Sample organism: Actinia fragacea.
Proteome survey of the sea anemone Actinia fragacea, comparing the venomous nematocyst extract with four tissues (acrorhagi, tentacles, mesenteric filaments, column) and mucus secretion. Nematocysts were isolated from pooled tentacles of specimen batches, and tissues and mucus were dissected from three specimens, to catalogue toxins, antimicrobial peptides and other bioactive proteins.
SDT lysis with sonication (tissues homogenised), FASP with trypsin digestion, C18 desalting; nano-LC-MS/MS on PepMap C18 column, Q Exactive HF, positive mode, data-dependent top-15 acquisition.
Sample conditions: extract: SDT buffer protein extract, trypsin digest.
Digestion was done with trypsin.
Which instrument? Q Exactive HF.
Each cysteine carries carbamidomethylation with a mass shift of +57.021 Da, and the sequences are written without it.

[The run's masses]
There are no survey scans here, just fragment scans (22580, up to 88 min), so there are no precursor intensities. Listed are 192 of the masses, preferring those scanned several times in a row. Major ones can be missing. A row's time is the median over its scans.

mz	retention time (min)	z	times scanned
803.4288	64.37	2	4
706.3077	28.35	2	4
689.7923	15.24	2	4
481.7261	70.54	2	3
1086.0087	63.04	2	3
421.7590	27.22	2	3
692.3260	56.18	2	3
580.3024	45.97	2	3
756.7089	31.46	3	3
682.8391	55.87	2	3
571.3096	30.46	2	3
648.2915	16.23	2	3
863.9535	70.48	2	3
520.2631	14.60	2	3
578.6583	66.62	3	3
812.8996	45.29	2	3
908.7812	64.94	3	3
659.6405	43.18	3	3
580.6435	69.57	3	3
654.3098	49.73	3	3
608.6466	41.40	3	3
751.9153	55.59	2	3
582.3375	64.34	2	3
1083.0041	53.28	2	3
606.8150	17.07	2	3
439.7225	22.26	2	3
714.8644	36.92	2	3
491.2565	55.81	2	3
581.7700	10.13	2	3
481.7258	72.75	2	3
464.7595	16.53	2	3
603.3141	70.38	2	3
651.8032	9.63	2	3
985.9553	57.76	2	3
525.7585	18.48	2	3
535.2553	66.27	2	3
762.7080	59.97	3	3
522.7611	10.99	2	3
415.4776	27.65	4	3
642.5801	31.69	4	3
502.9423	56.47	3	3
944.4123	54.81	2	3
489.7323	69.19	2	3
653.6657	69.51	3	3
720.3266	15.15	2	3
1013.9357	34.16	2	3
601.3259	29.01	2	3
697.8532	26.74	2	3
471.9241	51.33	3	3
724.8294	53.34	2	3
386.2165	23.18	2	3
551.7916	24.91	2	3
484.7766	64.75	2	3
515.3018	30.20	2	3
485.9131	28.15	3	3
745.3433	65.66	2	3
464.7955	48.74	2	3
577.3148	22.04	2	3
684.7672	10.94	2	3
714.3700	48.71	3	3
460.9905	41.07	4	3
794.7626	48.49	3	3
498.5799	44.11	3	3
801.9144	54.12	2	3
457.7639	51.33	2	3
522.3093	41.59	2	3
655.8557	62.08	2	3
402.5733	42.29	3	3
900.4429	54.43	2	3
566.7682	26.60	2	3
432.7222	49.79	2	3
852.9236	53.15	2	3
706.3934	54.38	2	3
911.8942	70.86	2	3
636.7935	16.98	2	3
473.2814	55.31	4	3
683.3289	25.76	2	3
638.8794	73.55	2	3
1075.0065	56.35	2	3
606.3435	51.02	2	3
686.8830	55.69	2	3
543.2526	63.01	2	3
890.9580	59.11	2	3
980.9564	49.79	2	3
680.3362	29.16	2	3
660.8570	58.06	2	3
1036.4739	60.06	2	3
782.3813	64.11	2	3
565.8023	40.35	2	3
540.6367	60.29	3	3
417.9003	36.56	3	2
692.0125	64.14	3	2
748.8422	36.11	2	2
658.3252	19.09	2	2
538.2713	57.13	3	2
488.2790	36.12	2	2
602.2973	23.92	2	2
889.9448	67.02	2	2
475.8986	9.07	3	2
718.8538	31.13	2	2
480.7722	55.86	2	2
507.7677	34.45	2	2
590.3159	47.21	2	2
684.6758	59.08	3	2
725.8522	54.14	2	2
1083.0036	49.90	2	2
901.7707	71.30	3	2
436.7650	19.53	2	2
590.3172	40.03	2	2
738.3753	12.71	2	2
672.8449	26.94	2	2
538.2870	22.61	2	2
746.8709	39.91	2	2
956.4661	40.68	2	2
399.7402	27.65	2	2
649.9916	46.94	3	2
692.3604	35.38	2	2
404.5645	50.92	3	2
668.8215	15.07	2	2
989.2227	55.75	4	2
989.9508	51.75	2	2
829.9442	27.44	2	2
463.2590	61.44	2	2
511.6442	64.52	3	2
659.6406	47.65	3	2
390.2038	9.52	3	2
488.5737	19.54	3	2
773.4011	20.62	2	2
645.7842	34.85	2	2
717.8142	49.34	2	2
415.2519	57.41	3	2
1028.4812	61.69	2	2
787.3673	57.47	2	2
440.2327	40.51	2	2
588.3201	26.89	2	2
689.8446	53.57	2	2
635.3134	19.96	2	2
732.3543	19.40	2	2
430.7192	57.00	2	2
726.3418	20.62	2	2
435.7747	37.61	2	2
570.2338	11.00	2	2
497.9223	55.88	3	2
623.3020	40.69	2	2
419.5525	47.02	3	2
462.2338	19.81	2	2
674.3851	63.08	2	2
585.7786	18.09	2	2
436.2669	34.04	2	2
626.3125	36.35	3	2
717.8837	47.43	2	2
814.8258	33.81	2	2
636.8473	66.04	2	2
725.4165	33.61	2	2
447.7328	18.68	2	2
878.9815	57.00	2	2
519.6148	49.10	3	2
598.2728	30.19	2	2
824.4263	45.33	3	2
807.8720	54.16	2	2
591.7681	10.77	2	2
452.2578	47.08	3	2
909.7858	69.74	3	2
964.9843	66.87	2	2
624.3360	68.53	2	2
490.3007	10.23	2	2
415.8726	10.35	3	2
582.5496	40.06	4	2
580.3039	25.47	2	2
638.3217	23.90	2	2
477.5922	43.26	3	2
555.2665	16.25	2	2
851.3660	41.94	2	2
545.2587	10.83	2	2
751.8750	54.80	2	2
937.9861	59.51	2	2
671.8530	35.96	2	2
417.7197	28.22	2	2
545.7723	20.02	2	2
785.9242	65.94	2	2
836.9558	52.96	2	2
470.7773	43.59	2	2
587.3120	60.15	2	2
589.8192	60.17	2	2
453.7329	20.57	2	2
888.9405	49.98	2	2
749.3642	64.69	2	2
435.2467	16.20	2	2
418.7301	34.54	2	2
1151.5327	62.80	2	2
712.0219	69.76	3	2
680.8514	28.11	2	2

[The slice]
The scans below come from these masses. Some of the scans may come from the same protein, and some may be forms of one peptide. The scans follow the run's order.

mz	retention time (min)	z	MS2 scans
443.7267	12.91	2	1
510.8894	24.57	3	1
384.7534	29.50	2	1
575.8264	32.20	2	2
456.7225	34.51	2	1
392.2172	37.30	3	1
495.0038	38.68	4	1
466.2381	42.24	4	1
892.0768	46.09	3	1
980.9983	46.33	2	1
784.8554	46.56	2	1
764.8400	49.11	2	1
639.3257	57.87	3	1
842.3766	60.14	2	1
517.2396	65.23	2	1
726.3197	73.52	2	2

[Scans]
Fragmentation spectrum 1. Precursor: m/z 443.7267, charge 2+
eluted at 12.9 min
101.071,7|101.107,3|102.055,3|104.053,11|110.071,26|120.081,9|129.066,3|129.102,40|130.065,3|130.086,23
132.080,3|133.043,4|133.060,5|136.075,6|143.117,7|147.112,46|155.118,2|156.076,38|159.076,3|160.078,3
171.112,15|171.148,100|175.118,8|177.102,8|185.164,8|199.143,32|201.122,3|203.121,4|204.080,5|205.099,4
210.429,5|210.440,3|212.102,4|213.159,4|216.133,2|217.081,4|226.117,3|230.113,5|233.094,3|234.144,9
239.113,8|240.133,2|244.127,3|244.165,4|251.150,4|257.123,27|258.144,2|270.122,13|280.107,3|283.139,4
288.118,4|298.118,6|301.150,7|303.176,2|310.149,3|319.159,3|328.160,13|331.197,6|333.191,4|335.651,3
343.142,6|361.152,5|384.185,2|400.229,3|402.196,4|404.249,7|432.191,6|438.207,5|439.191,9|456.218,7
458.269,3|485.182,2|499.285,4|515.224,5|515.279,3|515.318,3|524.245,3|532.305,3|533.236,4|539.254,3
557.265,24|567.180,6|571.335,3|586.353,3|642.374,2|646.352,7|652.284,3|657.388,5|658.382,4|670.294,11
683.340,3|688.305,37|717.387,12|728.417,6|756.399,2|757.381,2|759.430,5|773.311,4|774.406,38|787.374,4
Identified fragments:
- y1 +H, 156.076
- y2 +T, 257.123
- y3 +A, 328.160
- y4 +Q, 456.218
- y5 +T, 557.265
- y6 +M, 688.305
- y7 +V, 787.374
- b2 +VV, 199.143
- y2-H2O, 239.113
- y3-H2O, 310.149
- y4-H2O, 438.207
- y4-NH3, 439.191
- y5-H2O, 539.254
- y6-H2O, 670.294
- y6-H2O²⁺, 335.651
- a2, 171.148
- internal-MT-CO, 205.099
- internal-TQ-H2O, 212.102
- internal-TQ, 230.113
- internal-MT, 233.094
- internal-TQA-H2O, 283.139
- internal-TQA, 301.150
- internal-MTQ-H2O, 343.142
- internal-MTQ, 361.152
- internal-TQAT, 402.196
- internal-MTQA, 432.191
- immonium Q, 101.071
- immonium M, 104.053
- immonium H, 110.071
First choice: VVMTQATH
Reliability: 0.99
Source protein: beta-N-acetylhexosaminidase (LOC116300351, A0A6P8IF06, Actinia tenebrosa)

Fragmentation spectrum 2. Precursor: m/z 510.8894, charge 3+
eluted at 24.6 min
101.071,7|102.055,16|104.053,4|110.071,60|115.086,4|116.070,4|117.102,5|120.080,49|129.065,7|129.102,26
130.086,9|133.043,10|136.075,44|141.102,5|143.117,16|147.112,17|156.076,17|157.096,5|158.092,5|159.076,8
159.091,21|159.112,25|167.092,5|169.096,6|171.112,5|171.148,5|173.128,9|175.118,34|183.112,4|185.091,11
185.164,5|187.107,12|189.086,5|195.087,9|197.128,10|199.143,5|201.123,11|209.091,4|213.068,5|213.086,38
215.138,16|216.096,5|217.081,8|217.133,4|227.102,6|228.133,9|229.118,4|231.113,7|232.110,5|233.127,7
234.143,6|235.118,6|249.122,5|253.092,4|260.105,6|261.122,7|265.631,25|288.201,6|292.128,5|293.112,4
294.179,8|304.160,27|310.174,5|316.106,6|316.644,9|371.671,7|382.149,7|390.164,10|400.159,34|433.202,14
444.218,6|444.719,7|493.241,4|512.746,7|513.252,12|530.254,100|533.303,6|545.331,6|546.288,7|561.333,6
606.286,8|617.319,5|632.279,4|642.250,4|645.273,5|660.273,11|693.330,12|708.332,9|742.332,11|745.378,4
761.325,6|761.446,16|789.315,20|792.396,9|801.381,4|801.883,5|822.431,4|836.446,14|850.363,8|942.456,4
Identified fragments:
- y1 +R, 175.118
- y2 +E, 304.160
- y3 +E, 433.202
- y4 +P, 530.254
- y4²⁺, 265.631
- y6 +PD, 742.332
- y6²⁺, 371.671
- b3 +FDH, 400.159
- b5 +PY, 660.273
- b6 +E, 789.315
- y1-NH3, 158.092
- b3-H2O, 382.149
- a5, 632.279
- a6, 761.325
- internal-PYE, 390.164
- immonium E, 102.055
- immonium H, 110.071
- immonium F, 120.080
- immonium Y, 136.075
First choice: FDHPYEPDPEER
Reliability: 0.99
Source protein: beta-N-acetylhexosaminidase (LOC116300351, A0A6P8IF06, Actinia tenebrosa)

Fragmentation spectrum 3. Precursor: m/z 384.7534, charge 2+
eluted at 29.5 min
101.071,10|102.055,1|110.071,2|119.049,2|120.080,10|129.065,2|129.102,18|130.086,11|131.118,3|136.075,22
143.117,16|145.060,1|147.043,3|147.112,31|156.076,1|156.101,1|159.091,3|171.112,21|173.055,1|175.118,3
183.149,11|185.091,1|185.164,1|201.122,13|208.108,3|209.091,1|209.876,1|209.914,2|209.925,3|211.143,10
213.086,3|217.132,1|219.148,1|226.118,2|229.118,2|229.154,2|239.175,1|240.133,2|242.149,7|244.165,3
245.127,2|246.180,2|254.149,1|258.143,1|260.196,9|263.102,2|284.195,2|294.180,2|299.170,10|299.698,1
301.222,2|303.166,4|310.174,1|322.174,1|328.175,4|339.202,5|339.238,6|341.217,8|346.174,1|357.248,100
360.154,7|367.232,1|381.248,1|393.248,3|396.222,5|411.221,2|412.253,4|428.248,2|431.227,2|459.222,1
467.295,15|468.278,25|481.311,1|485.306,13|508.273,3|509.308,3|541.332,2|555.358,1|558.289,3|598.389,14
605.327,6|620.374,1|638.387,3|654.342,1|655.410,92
Identified fragments:
- y1 +K, 147.112
- y2 +L, 260.196
- y3 +P, 357.248
- y4 +Q, 485.306
- y5 +I, 598.389
- y5²⁺, 299.698
- y6 +G, 655.410
- b2 +LG, 171.112
- b3 +I, 284.195
- b4 +Q, 412.253
- b5 +P, 509.308
- y1-H2O, 129.102
- y1-NH3, 130.086
- y3-H2O, 339.238
- y4-H2O, 467.295
- y4-NH3, 468.278
- y6-NH3, 638.387
- a2, 143.117
- a5, 481.311
- internal-PL-CO, 183.149
- internal-PL, 211.143
- internal-QP, 226.118
- internal-IQ, 242.149
- internal-GIQ, 299.170
- internal-IQP, 339.202
- internal-GIQP, 396.222
- immonium Q, 101.071
First choice: LGIQPLK
Reliability: 0.99
Source protein: beta-N-acetylhexosaminidase (LOC116300351, A0A6P8IF06, Actinia tenebrosa)

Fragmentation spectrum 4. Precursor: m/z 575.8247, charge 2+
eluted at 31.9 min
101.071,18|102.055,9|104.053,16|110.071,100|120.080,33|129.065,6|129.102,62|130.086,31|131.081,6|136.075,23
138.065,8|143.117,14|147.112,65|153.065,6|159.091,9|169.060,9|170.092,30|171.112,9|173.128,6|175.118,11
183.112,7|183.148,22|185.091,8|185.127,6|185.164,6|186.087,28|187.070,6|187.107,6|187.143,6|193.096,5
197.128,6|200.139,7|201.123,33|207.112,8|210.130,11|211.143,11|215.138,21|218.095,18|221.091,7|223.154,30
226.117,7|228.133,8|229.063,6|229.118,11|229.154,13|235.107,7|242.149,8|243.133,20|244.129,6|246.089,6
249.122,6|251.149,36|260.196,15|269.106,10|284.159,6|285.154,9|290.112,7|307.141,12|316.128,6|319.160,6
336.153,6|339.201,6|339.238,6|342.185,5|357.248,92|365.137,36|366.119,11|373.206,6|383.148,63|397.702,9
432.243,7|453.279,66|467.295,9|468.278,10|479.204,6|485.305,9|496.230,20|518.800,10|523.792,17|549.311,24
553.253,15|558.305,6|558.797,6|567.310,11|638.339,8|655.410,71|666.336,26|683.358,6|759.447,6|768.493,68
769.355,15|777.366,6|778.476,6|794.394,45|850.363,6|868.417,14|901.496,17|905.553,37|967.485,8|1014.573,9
Compared with scan 3, this peptide measures about 382.14 Da heavier. Shared peaks include that scan's y1, y2, y3, y4 and y6. Moved by the same mass: scan 3's b2 to 553.253 (b5 here), b3 to 666.336 (b6 here), b4 to 794.394 (b7 here).
Identified fragments:
- y1 +K, 147.112
- y2 +L, 260.196
- y3 +P, 357.248
- y4 +Q, 485.305
- y6 +GI, 655.410
- y7 +L, 768.493
- y8 +H, 905.553
- y8²⁺, 453.279
- y9²⁺ +M, 518.800
- b2 +NM, 246.089
- b3 +H, 383.148
- b4 +L, 496.230
- b5 +G, 553.253
- b6 +I, 666.336
- b7 +Q, 794.394
- b7²⁺, 397.702
- y1-H2O, 129.102
- y1-NH3, 130.086
- y3-H2O, 339.238
- y4-H2O, 467.295
- y4-NH3, 468.278
- b2-NH3, 229.063
- b3-H2O, 365.137
- b3-NH3, 366.119
- b4-NH3, 479.204
- b7-NH3, 777.366
- a2, 218.095
- a6, 638.339
- precursor-NH3²⁺, 567.310
- internal-LG-CO, 143.117
- internal-LG, 171.112
- internal-PL-CO, 183.148
- internal-PL, 211.143
- internal-HL-CO, 223.154
- internal-QP, 226.117
- internal-IQ, 242.149
- internal-HL, 251.149
- internal-MH, 269.106
- internal-IQP, 339.201
- immonium Q, 101.071
- immonium M, 104.053
- immonium H, 110.071
First choice: NMHLGIQPLK
Reliability: 0.99
Source protein: beta-N-acetylhexosaminidase (LOC116300351, A0A6P8IF06, Actinia tenebrosa)

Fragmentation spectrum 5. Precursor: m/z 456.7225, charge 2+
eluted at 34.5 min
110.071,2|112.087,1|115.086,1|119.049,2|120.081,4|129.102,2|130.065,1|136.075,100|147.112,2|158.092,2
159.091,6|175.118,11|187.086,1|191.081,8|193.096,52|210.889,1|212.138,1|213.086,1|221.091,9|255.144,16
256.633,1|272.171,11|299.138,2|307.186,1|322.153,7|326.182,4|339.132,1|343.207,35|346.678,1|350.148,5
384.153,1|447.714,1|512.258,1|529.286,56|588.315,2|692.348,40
Identified fragments:
- y1 +R, 175.118
- y2 +P, 272.171
- y3 +A, 343.207
- y4 +W, 529.286
- y5 +Y, 692.348
- y5²⁺, 346.678
- b2 +GY, 221.091
- b3 +Y, 384.153
- y1-NH3, 158.092
- y2-NH3, 255.144
- y3-NH3, 326.182
- y4-NH3, 512.258
- y4-NH3²⁺, 256.633
- a2, 193.096
- precursor-H2O²⁺, 447.714
- internal-YW-CO, 322.153
- internal-YW, 350.148
- immonium R-NH3, 112.087
- immonium Y, 136.075
- immonium W, 159.091
First choice: GYYWAPR
Reliability: 0.99
Source protein: beta-N-acetylhexosaminidase (LOC116300351, A0A6P8IF06, Actinia tenebrosa)

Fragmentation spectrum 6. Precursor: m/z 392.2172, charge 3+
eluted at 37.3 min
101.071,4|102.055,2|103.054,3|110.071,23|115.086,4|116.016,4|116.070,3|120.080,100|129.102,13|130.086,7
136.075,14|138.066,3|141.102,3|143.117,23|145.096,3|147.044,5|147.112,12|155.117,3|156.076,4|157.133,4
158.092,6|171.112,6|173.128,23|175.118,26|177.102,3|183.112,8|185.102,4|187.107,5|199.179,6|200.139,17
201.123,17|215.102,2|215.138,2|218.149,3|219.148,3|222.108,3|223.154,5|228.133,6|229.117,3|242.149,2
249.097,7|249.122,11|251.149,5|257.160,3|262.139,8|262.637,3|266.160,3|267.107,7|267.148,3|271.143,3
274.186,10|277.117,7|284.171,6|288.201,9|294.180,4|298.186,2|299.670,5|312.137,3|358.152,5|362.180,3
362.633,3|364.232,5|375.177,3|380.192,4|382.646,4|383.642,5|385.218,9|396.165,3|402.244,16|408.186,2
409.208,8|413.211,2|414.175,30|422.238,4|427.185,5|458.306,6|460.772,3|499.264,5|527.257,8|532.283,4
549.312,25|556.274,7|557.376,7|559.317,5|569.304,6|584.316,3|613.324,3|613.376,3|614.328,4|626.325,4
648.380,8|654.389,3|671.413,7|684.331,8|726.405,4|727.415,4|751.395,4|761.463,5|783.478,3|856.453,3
Identified fragments:
- y1 +R, 175.118
- y2 +V, 274.186
- y3 +Q, 402.244
- y4 +F, 549.312
- y5 +V, 648.380
- y6 +I, 761.463
- b2 +FE, 277.117
- b3 +H, 414.175
- b4 +I, 527.257
- b5 +V, 626.325
- y1-NH3, 158.092
- y2-NH3, 257.160
- y3-NH3, 385.218
- y4-NH3, 532.283
- b3-H2O, 396.165
- a2, 249.122
- a4, 499.264
- internal-QV-CO, 200.139
- internal-HI-CO, 223.154
- internal-QV, 228.133
- internal-EH-H2O, 249.097
- internal-HI, 251.149
- internal-EH, 267.107
- internal-EHI-H2O, 362.180
- internal-EHI, 380.192
- immonium Q, 101.071
- immonium E, 102.055
- immonium H, 110.071
- immonium F, 120.080
First choice: FEHIVFQVR
Reliability: 0.99
Source protein: beta-N-acetylhexosaminidase (LOC116300351, A0A6P8IF06, Actinia tenebrosa)

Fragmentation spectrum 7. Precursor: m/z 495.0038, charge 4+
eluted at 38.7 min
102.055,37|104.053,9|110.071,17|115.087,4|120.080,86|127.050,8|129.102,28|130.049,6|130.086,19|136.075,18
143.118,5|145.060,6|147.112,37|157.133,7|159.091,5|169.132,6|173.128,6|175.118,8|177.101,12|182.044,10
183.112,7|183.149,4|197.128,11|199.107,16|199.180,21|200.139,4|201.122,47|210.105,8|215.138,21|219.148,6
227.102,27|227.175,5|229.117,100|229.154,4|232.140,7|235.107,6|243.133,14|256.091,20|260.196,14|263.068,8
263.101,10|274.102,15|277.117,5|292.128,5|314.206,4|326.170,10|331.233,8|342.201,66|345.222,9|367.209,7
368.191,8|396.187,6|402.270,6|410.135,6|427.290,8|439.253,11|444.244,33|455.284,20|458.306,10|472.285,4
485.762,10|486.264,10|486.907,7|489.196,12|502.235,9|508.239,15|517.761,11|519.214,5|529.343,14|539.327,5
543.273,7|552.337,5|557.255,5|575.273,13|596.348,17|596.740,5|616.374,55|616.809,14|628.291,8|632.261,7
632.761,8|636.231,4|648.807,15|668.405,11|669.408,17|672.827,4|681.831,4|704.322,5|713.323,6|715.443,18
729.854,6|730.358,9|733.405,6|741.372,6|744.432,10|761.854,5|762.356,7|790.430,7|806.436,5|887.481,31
Identified fragments:
- y1 +K, 147.112
- y2 +I, 260.196
- y3 +A, 331.233
- y4 +A, 402.270
- y5 +H, 539.327
- y6 +G, 596.348
- y7 +H, 733.405
- y7²⁺, 367.209
- y8 +G, 790.430
- y9 +P, 887.481
- y9²⁺, 444.244
- y10²⁺ +M(ox), 517.761
- y11²⁺ +D, 575.273
- y12²⁺ +F, 648.807
- y13²⁺ +E, 713.323
- y14²⁺ +P, 761.854
- y14³⁺, 508.239
- b2 +VE, 229.117
- b3 +I, 342.201
- b4 +I, 455.284
- b5 +P, 552.337
- y1-H2O, 129.102
- y1-NH3, 130.086
- y10-CH4SO²⁺, 485.762
- y11-CH4SO²⁺, 543.273
- y12-CH4SO²⁺, 616.809
- y13-H2O²⁺, 704.322
- y14-CH4SO²⁺, 729.854
- a2, 201.122
- a3, 314.206
- a4, 427.290
- internal-PE-CO, 199.107
- internal-II-CO, 199.180
- internal-EI-CO, 215.138
- internal-PE, 227.102
- internal-II, 227.175
- internal-FD-CO, 235.107
- internal-EI, 243.133
- internal-DM(ox), 263.068
- internal-FD, 263.101
- internal-EF, 277.117
- internal-FDM(ox), 410.135
- internal-PEFD, 489.196
- internal-PGHGHA, 557.255
- internal-PEFDM(ox), 636.231
- immonium E, 102.055
- immonium M, 104.053
- immonium H, 110.071
- immonium F, 120.080
- y10-CH4SO²⁺ iso1, 486.264
- y14-CH4SO²⁺ iso1, 730.358
- y14²⁺ iso1, 762.356
First choice: VEIIPEFDM(ox)PGHGHAAIK
Reliability: 0.99
Source protein: beta-N-acetylhexosaminidase (LOC116300351, A0A6P8IF06, Actinia tenebrosa)

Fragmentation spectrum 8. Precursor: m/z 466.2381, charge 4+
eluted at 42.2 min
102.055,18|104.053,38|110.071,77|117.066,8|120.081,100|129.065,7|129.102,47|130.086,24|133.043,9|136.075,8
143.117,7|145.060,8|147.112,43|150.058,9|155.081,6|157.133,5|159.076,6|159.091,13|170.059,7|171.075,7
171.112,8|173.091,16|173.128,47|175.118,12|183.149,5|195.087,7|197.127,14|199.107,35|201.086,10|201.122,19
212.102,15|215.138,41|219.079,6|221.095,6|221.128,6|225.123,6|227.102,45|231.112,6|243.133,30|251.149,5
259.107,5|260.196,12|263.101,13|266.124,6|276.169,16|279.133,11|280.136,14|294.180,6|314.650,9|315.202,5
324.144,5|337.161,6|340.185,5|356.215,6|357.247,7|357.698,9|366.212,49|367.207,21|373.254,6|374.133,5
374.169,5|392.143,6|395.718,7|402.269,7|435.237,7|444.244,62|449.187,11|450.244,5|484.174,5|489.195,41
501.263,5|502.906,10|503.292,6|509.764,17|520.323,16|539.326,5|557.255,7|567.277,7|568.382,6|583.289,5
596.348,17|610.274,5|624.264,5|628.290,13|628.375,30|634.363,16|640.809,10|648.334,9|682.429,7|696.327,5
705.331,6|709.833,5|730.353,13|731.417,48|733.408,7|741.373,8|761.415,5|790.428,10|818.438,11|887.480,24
Compared with scan 7, the neutral mass is about 115.06 Da lighter. Shared peaks include scan 7's y4, y5, y6, y7, y7²⁺, y8, y9 and y9²⁺.
Identified fragments:
- y1 +K, 147.112
- y2 +I, 260.196
- y4 +AA, 402.269
- y5 +H, 539.326
- y6 +G, 596.348
- y7 +H, 733.408
- y7²⁺, 367.207
- y8 +G, 790.428
- y8²⁺, 395.718
- y9 +P, 887.480
- y9²⁺, 444.244
- y10²⁺ +M, 509.764
- y11²⁺ +D, 567.277
- y12²⁺ +F, 640.809
- y13²⁺ +E, 705.331
- y14³⁺ +P, 502.906
- b2 +EI, 243.133
- b3 +I, 356.215
- y1-H2O, 129.102
- y1-NH3, 130.086
- y13-H2O²⁺, 696.327
- b2-H2O, 225.123
- a1, 102.055
- a2, 215.138
- internal-PG, 155.081
- internal-GH, 195.087
- internal-PE-CO, 199.107
- internal-PE, 227.102
- internal-FD, 263.101
- internal-GHA, 266.124
- internal-GHAA, 337.161
- internal-IPE, 340.185
- internal-EFD-H2O, 374.133
- internal-PEF, 374.169
- internal-EFD, 392.143
- internal-PEFD, 489.195
- internal-PGHGHA, 557.255
- immonium M, 104.053
- immonium H, 110.071
- immonium F, 120.081
First choice: EIIPEFDMPGHGHAAIK
Reliability: 0.99
Source protein: beta-N-acetylhexosaminidase (LOC116300351, A0A6P8IF06, Actinia tenebrosa)

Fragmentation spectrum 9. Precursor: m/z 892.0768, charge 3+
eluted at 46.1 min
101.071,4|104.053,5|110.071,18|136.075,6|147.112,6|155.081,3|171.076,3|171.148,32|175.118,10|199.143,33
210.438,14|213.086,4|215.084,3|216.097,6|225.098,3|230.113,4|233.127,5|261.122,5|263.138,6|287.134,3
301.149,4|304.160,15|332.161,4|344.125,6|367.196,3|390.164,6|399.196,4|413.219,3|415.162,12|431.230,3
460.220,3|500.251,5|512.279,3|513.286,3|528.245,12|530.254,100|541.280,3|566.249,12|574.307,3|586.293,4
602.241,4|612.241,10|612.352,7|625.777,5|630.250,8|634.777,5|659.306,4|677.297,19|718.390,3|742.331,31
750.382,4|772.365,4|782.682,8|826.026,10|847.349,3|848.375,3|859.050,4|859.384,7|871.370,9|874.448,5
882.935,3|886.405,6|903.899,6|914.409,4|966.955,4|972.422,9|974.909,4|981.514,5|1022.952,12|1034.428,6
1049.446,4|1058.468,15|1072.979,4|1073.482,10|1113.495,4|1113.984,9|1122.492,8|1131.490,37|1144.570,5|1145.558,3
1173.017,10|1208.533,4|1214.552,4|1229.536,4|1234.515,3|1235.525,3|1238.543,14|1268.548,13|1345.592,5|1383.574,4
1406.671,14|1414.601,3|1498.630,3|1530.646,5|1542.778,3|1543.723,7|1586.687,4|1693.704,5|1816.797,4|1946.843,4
Compared with scan 2, this peptide measures about 1143.56 Da heavier. Recurring here: that scan's y1, y2, y4 and y6. Shifted by that mass: that scan's b3 to 1543.723 (b13 here).
Identified fragments:
- y1 +R, 175.118
- y2 +E, 304.160
- y4 +PE, 530.254
- y6 +PD, 742.331
- y7 +E, 871.370
- y8 +Y, 1034.428
- y9 +P, 1131.490
- y9²⁺, 566.249
- y10 +H, 1268.548
- y10²⁺, 634.777
- y11 +D, 1383.574
- y12 +F, 1530.646
- y13 +Y, 1693.704
- y13²⁺, 847.349
- y14²⁺ +L, 903.899
- y15²⁺ +H, 972.422
- y16²⁺ +T, 1022.952
- y17²⁺ +A, 1058.468
- y18²⁺ +Q, 1122.492
- y19²⁺ +T, 1173.017
- y20²⁺ +M, 1238.543
- y20³⁺, 826.026
- y21³⁺ +V, 859.050
- b2 +VV, 199.143
- b4 +MT, 431.230
- b9, 981.514
- b10 +Y, 1144.570
- b12 +FD, 1406.671
- b13 +H, 1543.723
- b13²⁺, 772.365
- b16²⁺ +PYE, 966.955
- b18²⁺ +PD, 1072.979
- y2-NH3, 287.134
- y10-H2O²⁺, 625.777
- y18-NH3²⁺, 1113.984
- y20-H2O²⁺, 1229.536
- b4-H2O, 413.219
- b5-H2O, 541.280
- a2, 171.148
- precursor-NH3³⁺, 886.405
- internal-PD, 213.086
- internal-TQ, 230.113
- internal-PY-CO, 233.127
- internal-PY, 261.122
- internal-TQA, 301.149
- internal-VMT, 332.161
- internal-PYE, 390.164
- internal-VMTQ, 460.220
- internal-PYEPD, 602.241
- immonium Q, 101.071
- immonium M, 104.053
- immonium H, 110.071
- immonium Y, 136.075
- y21³⁺ iso1, 859.384
- b18²⁺ iso1, 1073.482
First choice: VVMTQATHLYFDHPYEPDPEER
Reliability: 0.99
Source protein: beta-N-acetylhexosaminidase (LOC116300351, A0A6P8IF06, Actinia tenebrosa)

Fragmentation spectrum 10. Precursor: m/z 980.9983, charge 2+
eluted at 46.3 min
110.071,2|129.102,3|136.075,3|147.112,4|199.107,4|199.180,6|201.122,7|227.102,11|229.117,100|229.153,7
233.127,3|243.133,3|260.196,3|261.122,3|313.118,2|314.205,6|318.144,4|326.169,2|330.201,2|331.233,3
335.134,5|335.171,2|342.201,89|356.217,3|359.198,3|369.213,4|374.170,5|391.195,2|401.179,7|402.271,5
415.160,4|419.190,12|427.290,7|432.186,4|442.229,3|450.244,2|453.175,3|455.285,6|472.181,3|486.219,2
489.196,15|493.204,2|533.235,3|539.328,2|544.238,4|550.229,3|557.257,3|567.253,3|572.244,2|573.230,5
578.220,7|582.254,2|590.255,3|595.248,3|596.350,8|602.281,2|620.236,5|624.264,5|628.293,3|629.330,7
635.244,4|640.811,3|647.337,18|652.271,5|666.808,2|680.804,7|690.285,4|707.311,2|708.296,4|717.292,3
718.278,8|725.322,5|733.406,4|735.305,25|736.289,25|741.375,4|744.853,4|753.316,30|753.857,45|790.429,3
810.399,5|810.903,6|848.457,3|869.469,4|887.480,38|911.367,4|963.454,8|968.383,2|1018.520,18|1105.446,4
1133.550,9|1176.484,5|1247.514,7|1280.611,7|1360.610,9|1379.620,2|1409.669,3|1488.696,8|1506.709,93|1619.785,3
Against scan 7, the neutral mass is about 16.00 Da lighter. Shared peaks include that scan's y2, y3, y4, y5, y6, y7, y8 and y9. Moved by the same mass, divided by the ion's charge: scan 7's y12²⁺ to 640.811, y14²⁺ to 753.857.
Identified fragments:
- y1 +K, 147.112
- y2 +I, 260.196
- y3 +A, 331.233
- y4 +A, 402.271
- y5 +H, 539.328
- y6 +G, 596.350
- y7 +H, 733.406
- y8 +G, 790.429
- y9 +P, 887.480
- y10 +M, 1018.520
- y11 +D, 1133.550
- y12 +F, 1280.611
- y12²⁺, 640.811
- y13 +E, 1409.669
- y14 +P, 1506.709
- y14²⁺, 753.857
- y15 +I, 1619.785
- y15²⁺, 810.399
- b2 +VE, 229.117
- b3 +I, 342.201
- b4 +I, 455.285
- y1-H2O, 129.102
- y14-H2O, 1488.696
- y14-H2O²⁺, 744.853
- a2, 201.122
- a3, 314.205
- a4, 427.290
- internal-PE-CO, 199.107
- internal-PE, 227.102
- internal-EI, 243.133
- internal-EII, 356.217
- internal-PEF, 374.170
- internal-PGHGH, 486.219
- internal-PEFD, 489.196
- internal-PGHGHA, 557.257
- internal-PEFDM, 620.236
- internal-PEFDMP, 717.292
- immonium H, 110.071
- y15²⁺ iso1, 810.903
First choice: VEIIPEFDMPGHGHAAIK
Reliability: 0.99
Source protein: beta-N-acetylhexosaminidase (LOC116300351, A0A6P8IF06, Actinia tenebrosa)

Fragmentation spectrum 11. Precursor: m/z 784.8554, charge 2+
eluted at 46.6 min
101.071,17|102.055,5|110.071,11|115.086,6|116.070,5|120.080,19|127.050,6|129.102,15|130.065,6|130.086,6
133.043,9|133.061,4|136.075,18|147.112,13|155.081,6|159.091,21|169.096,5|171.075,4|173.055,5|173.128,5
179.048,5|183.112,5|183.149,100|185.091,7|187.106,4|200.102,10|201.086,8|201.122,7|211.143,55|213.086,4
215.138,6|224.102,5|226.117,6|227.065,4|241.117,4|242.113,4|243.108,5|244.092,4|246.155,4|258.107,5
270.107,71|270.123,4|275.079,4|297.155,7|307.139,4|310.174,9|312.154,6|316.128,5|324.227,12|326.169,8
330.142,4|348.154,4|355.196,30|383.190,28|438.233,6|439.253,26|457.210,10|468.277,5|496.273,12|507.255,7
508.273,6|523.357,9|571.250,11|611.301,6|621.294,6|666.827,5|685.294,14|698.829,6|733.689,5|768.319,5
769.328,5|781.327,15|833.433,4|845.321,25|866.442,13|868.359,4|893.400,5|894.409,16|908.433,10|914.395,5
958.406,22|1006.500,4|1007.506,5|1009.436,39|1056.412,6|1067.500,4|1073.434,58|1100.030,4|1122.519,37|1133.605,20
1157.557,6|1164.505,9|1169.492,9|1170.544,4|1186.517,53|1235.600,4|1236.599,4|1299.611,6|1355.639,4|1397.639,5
Identified fragments:
- y1 +K, 147.112
- y2 +Y, 310.174
- y3 +M(ox), 457.210
- y4 +N, 571.250
- y5 +N, 685.294
- y6 +C, 845.321
- y7 +L, 958.406
- y8 +D, 1073.434
- y9 +I, 1186.517
- y10 +I, 1299.611
- y11²⁺ +P, 698.829
- b2 +GD, 173.055
- b3 +P, 270.107
- b4 +I, 383.190
- b5 +I, 496.273
- b6 +D, 611.301
- y1-H2O, 129.102
- y1-NH3, 130.086
- y4-CH4SO, 507.255
- y5-CH4SO, 621.294
- y6-CH4SO, 781.327
- y7-CH4SO, 894.409
- y8-CH4SO, 1009.436
- y8-NH3, 1056.412
- y9-CH4SO, 1122.519
- y9-NH3, 1169.492
- y10-CH4SO, 1235.600
- y11-CH4SO²⁺, 666.827
- a3, 242.113
- a4, 355.196
- a5, 468.277
- internal-PII, 324.227
- internal-DPI, 326.169
- internal-DPII, 439.253
- immonium C(cam), 133.043
- immonium Y, 136.075
- y10-CH4SO iso1, 1236.599
First choice: GDPIIDLCNNM(ox)YK
Reliability: 0.99
Source protein: beta-N-acetylhexosaminidase (LOC116300351, A0A6P8IF06, Actinia tenebrosa)

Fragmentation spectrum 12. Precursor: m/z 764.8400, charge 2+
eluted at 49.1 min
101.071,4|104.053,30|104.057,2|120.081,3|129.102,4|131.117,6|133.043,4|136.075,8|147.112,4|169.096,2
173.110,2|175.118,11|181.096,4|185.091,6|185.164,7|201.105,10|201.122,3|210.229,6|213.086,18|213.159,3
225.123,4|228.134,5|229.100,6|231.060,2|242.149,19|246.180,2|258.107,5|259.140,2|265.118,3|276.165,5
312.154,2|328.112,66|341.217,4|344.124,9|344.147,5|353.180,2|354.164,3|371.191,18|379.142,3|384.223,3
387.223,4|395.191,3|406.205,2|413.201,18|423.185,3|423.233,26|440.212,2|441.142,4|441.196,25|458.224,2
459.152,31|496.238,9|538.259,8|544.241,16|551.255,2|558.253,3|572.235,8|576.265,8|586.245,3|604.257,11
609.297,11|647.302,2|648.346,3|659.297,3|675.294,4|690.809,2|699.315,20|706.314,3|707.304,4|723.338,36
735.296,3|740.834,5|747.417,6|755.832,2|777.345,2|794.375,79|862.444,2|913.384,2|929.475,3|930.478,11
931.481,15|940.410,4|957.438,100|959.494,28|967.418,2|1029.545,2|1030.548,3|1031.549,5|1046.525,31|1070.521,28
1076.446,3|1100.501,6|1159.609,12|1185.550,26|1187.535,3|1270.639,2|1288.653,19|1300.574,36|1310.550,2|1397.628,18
Identified fragments:
- y1 +R, 175.118
- y2 +T, 276.165
- y3 +F, 423.233
- y4 +D, 538.259
- y5 +A, 609.297
- y6 +N, 723.338
- y7 +A, 794.375
- y8 +Y, 957.438
- y9 +L, 1070.521
- y10 +D, 1185.550
- y11 +D, 1300.574
- y12 +P, 1397.628
- y12²⁺, 699.315
- b2 +MP, 229.100
- b3 +D, 344.124
- b4 +D, 459.152
- b5 +L, 572.235
- b6 +Y, 735.296
- y2-NH3, 259.140
- y3-NH3, 406.205
- y6-NH3, 706.314
- y7-NH3, 777.345
- y8-NH3, 940.410
- y12-NH3²⁺, 690.809
- b4-H2O, 441.142
- a2, 201.105
- a5, 544.241
- a6, 707.304
- precursor-H2O²⁺, 755.832
- internal-PD-CO, 185.091
- internal-PD, 213.086
- internal-DD, 231.060
- internal-PDD, 328.112
- internal-PDDL, 441.196
- internal-PDDLY, 604.257
- internal-PDDLYA, 675.294
- immonium M, 104.053
- immonium F, 120.081
- immonium Y, 136.075
First choice: MPDDLYANADFTR
Reliability: 0.99
Source protein: beta-N-acetylhexosaminidase (LOC116300351, A0A6P8IF06, Actinia tenebrosa)

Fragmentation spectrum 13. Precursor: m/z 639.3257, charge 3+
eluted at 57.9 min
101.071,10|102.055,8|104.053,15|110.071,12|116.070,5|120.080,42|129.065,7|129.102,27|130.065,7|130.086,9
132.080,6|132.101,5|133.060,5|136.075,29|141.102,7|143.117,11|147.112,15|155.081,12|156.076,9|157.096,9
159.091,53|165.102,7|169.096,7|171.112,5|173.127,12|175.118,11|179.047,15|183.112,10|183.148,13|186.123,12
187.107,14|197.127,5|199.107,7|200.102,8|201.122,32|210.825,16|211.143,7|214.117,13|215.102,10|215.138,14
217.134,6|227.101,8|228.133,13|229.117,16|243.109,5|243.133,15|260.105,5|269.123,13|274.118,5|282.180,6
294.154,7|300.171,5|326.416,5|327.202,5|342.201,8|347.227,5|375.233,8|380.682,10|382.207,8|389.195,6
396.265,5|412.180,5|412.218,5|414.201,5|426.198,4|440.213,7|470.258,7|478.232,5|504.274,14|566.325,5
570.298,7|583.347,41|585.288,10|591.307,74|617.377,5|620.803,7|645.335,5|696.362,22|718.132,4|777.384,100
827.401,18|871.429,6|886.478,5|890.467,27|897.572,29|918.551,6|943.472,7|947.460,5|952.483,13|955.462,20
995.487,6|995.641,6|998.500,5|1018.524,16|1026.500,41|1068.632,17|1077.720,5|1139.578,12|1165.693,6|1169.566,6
Identified fragments:
- y1 +R, 175.118
- y3 +TV, 375.233
- y4 +E, 504.274
- y5 +S, 591.307
- y6 +W, 777.384
- y6²⁺, 389.195
- y7 +L, 890.467
- y9 +GA, 1018.524
- b7, 696.362
- b8 +M, 827.401
- b8²⁺, 414.201
- b10 +AG, 955.462
- b10²⁺, 478.232
- b11 +A, 1026.500
- b12 +L, 1139.578
- b12²⁺, 570.298
- b17²⁺, 871.429
- y6-NH3²⁺, 380.682
- b3-H2O²⁺, 169.096
- a3, 327.202
- a11, 998.500
- internal-AGA, 200.102
- internal-VAG, 228.133
- internal-AGM, 260.105
- internal-PENV, 440.213
- immonium E, 102.055
- immonium M, 104.053
- immonium W, 159.091
First choice: KPENVAGMAGALWSETVR
Reliability: 0.99
Source protein: beta-N-acetylhexosaminidase (LOC116300351, A0A6P8IF06, Actinia tenebrosa)

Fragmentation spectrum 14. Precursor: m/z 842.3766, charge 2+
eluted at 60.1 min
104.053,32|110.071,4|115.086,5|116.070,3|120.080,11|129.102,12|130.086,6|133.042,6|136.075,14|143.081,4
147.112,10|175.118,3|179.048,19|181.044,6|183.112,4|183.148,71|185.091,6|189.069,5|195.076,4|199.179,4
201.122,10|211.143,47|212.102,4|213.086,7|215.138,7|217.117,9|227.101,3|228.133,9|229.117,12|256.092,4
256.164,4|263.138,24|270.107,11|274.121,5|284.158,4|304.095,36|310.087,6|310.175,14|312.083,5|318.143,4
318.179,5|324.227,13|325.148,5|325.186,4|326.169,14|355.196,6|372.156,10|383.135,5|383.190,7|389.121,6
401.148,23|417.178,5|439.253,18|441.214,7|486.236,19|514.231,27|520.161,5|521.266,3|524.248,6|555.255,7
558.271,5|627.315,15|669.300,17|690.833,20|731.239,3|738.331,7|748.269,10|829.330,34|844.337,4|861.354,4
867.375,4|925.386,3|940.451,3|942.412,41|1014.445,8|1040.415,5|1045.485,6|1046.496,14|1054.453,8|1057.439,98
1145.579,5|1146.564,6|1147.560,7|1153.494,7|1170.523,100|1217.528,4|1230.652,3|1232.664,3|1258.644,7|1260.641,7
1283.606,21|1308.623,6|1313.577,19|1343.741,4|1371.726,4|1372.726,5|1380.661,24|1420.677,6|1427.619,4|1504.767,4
Identified fragments:
- y1 +K, 147.112
- y2 +Y, 310.175
- y3 +M, 441.214
- y4 +N, 555.255
- y5 +N, 669.300
- y6 +C, 829.330
- y7 +L, 942.412
- y8 +D, 1057.439
- y9 +I, 1170.523
- y10 +I, 1283.606
- y11 +P, 1380.661
- y11²⁺, 690.833
- b2 +MG, 189.069
- b3 +D, 304.095
- b4 +P, 401.148
- b5 +I, 514.231
- b6 +I, 627.315
- y1-H2O, 129.102
- y1-NH3, 130.086
- y7-NH3, 925.386
- y8-NH3, 1040.415
- y9-NH3, 1153.494
- b4-H2O, 383.135
- a5, 486.236
- internal-PI-CO, 183.148
- internal-DP-CO, 185.091
- internal-ID-CO, 201.122
- internal-PI, 211.143
- internal-DP, 213.086
- internal-ID, 229.117
- internal-GDP, 270.107
- internal-LC, 274.121
- internal-PII, 324.227
- internal-DPI, 326.169
- internal-GDPI, 383.190
- internal-CNN, 389.121
- internal-DPII, 439.253
- internal-CNNM, 520.161
- immonium M, 104.053
- immonium C(cam), 133.042
- immonium Y, 136.075
First choice: MGDPIIDLCNNMYK
Reliability: 0.99
Source protein: beta-N-acetylhexosaminidase (LOC116300351, A0A6P8IF06, Actinia tenebrosa)

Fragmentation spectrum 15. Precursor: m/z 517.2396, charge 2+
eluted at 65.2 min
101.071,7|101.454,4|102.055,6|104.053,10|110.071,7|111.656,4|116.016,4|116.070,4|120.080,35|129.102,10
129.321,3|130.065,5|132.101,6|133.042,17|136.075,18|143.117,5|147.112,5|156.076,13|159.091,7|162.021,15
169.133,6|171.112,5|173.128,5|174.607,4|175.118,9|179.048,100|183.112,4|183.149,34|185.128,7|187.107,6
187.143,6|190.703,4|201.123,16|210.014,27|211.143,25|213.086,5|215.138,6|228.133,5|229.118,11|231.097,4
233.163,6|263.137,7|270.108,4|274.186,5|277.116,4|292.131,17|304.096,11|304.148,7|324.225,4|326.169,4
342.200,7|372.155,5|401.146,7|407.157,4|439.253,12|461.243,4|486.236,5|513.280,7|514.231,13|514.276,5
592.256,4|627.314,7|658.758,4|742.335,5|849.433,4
Compared with scan 14, this peptide measures about 650.27 Da lighter. Shared peaks include scan 14's b3, b4, b5 and b6. Shifted by that mass: scan 14's y7 to 292.131 (y2 here), y8 to 407.157 (y3 here).
Identified fragments:
- y1 +C, 179.048
- y2 +L, 292.131
- y3 +D, 407.157
- b3 +MGD, 304.096
- b4 +P, 401.146
- b5 +I, 514.231
- b6 +I, 627.314
- b7 +D, 742.335
- a5, 486.236
- internal-GDP, 270.108
- internal-PII, 324.225
- internal-DPI, 326.169
- internal-IID, 342.200
- internal-DPII, 439.253
- immonium M, 104.053
- immonium C(cam), 133.042
First choice: MGDPIIDLC
Reliability: 0.99
Source protein: beta-N-acetylhexosaminidase (LOC116300351, A0A6P8IF06, Actinia tenebrosa)

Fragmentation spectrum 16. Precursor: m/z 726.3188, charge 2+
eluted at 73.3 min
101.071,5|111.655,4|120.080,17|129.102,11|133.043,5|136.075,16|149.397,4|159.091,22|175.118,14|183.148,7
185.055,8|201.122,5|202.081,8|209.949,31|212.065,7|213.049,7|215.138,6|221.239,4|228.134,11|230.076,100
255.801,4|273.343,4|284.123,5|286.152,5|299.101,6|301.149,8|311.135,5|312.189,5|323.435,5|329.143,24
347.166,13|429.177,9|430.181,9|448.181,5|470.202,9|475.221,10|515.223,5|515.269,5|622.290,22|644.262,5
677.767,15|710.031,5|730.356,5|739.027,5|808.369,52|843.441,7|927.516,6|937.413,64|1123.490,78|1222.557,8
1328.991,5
Identified fragments:
- y1 +R, 175.118
- y3 +GD, 347.166
- y4 +Q, 475.221
- y5 +F, 622.290
- y6 +W, 808.369
- y7 +E, 937.413
- y8 +W, 1123.490
- y9 +V, 1222.557
- b2 +DN, 230.076
- b3 +V, 329.143
- b4 +W, 515.223
- b5 +E, 644.262
- b2-H2O, 212.065
- b2-NH3, 213.049
- b3-H2O, 311.135
- a2, 202.081
- a3, 301.149
- internal-VW, 286.152
- internal-FQGD, 448.181
- immonium Q, 101.071
- immonium F, 120.080
- immonium W, 159.091
First choice: DNVWEWFQGDR
Reliability: 0.99
Source protein: beta-N-acetylhexosaminidase (LOC116300351, A0A6P8IF06, Actinia tenebrosa)

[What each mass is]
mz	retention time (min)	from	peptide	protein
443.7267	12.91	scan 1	VVMTQATH	beta-N-acetylhexosaminidase (A0A6P8IF06)
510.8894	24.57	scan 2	FDHPYEPDPEER	beta-N-acetylhexosaminidase (A0A6P8IF06)
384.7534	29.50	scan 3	LGIQPLK	beta-N-acetylhexosaminidase (A0A6P8IF06)
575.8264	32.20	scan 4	NMHLGIQPLK	beta-N-acetylhexosaminidase (A0A6P8IF06)
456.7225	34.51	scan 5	GYYWAPR	beta-N-acetylhexosaminidase (A0A6P8IF06)
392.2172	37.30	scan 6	FEHIVFQVR	beta-N-acetylhexosaminidase (A0A6P8IF06)
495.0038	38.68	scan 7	VEIIPEFDM(ox)PGHGHAAIK	beta-N-acetylhexosaminidase (A0A6P8IF06)
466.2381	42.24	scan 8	EIIPEFDMPGHGHAAIK	beta-N-acetylhexosaminidase (A0A6P8IF06)
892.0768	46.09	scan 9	VVMTQATHLYFDHPYEPDPEER	beta-N-acetylhexosaminidase (A0A6P8IF06)
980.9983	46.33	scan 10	VEIIPEFDMPGHGHAAIK	beta-N-acetylhexosaminidase (A0A6P8IF06)
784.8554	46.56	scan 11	GDPIIDLCNNM(ox)YK	beta-N-acetylhexosaminidase (A0A6P8IF06)
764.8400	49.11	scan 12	MPDDLYANADFTR	beta-N-acetylhexosaminidase (A0A6P8IF06)
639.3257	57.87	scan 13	KPENVAGMAGALWSETVR	beta-N-acetylhexosaminidase (A0A6P8IF06)
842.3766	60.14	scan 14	MGDPIIDLCNNMYK	beta-N-acetylhexosaminidase (A0A6P8IF06)
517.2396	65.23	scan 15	MGDPIIDLC	beta-N-acetylhexosaminidase (A0A6P8IF06)
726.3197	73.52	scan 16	DNVWEWFQGDR	beta-N-acetylhexosaminidase (A0A6P8IF06)

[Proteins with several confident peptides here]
- Scans 1, 2, 3, 4, 5, 6, 7, 8, 9, 10, 11, 12, 13, 14, 15 and 16: 15 peptides of beta-N-acetylhexosaminidase (LOC116300351, A0A6P8IF06, Actinia tenebrosa). These scans cover residues 440-457, 511-529, 619-629, 640-668, 679-705 and 713-730 of its 1791 residues.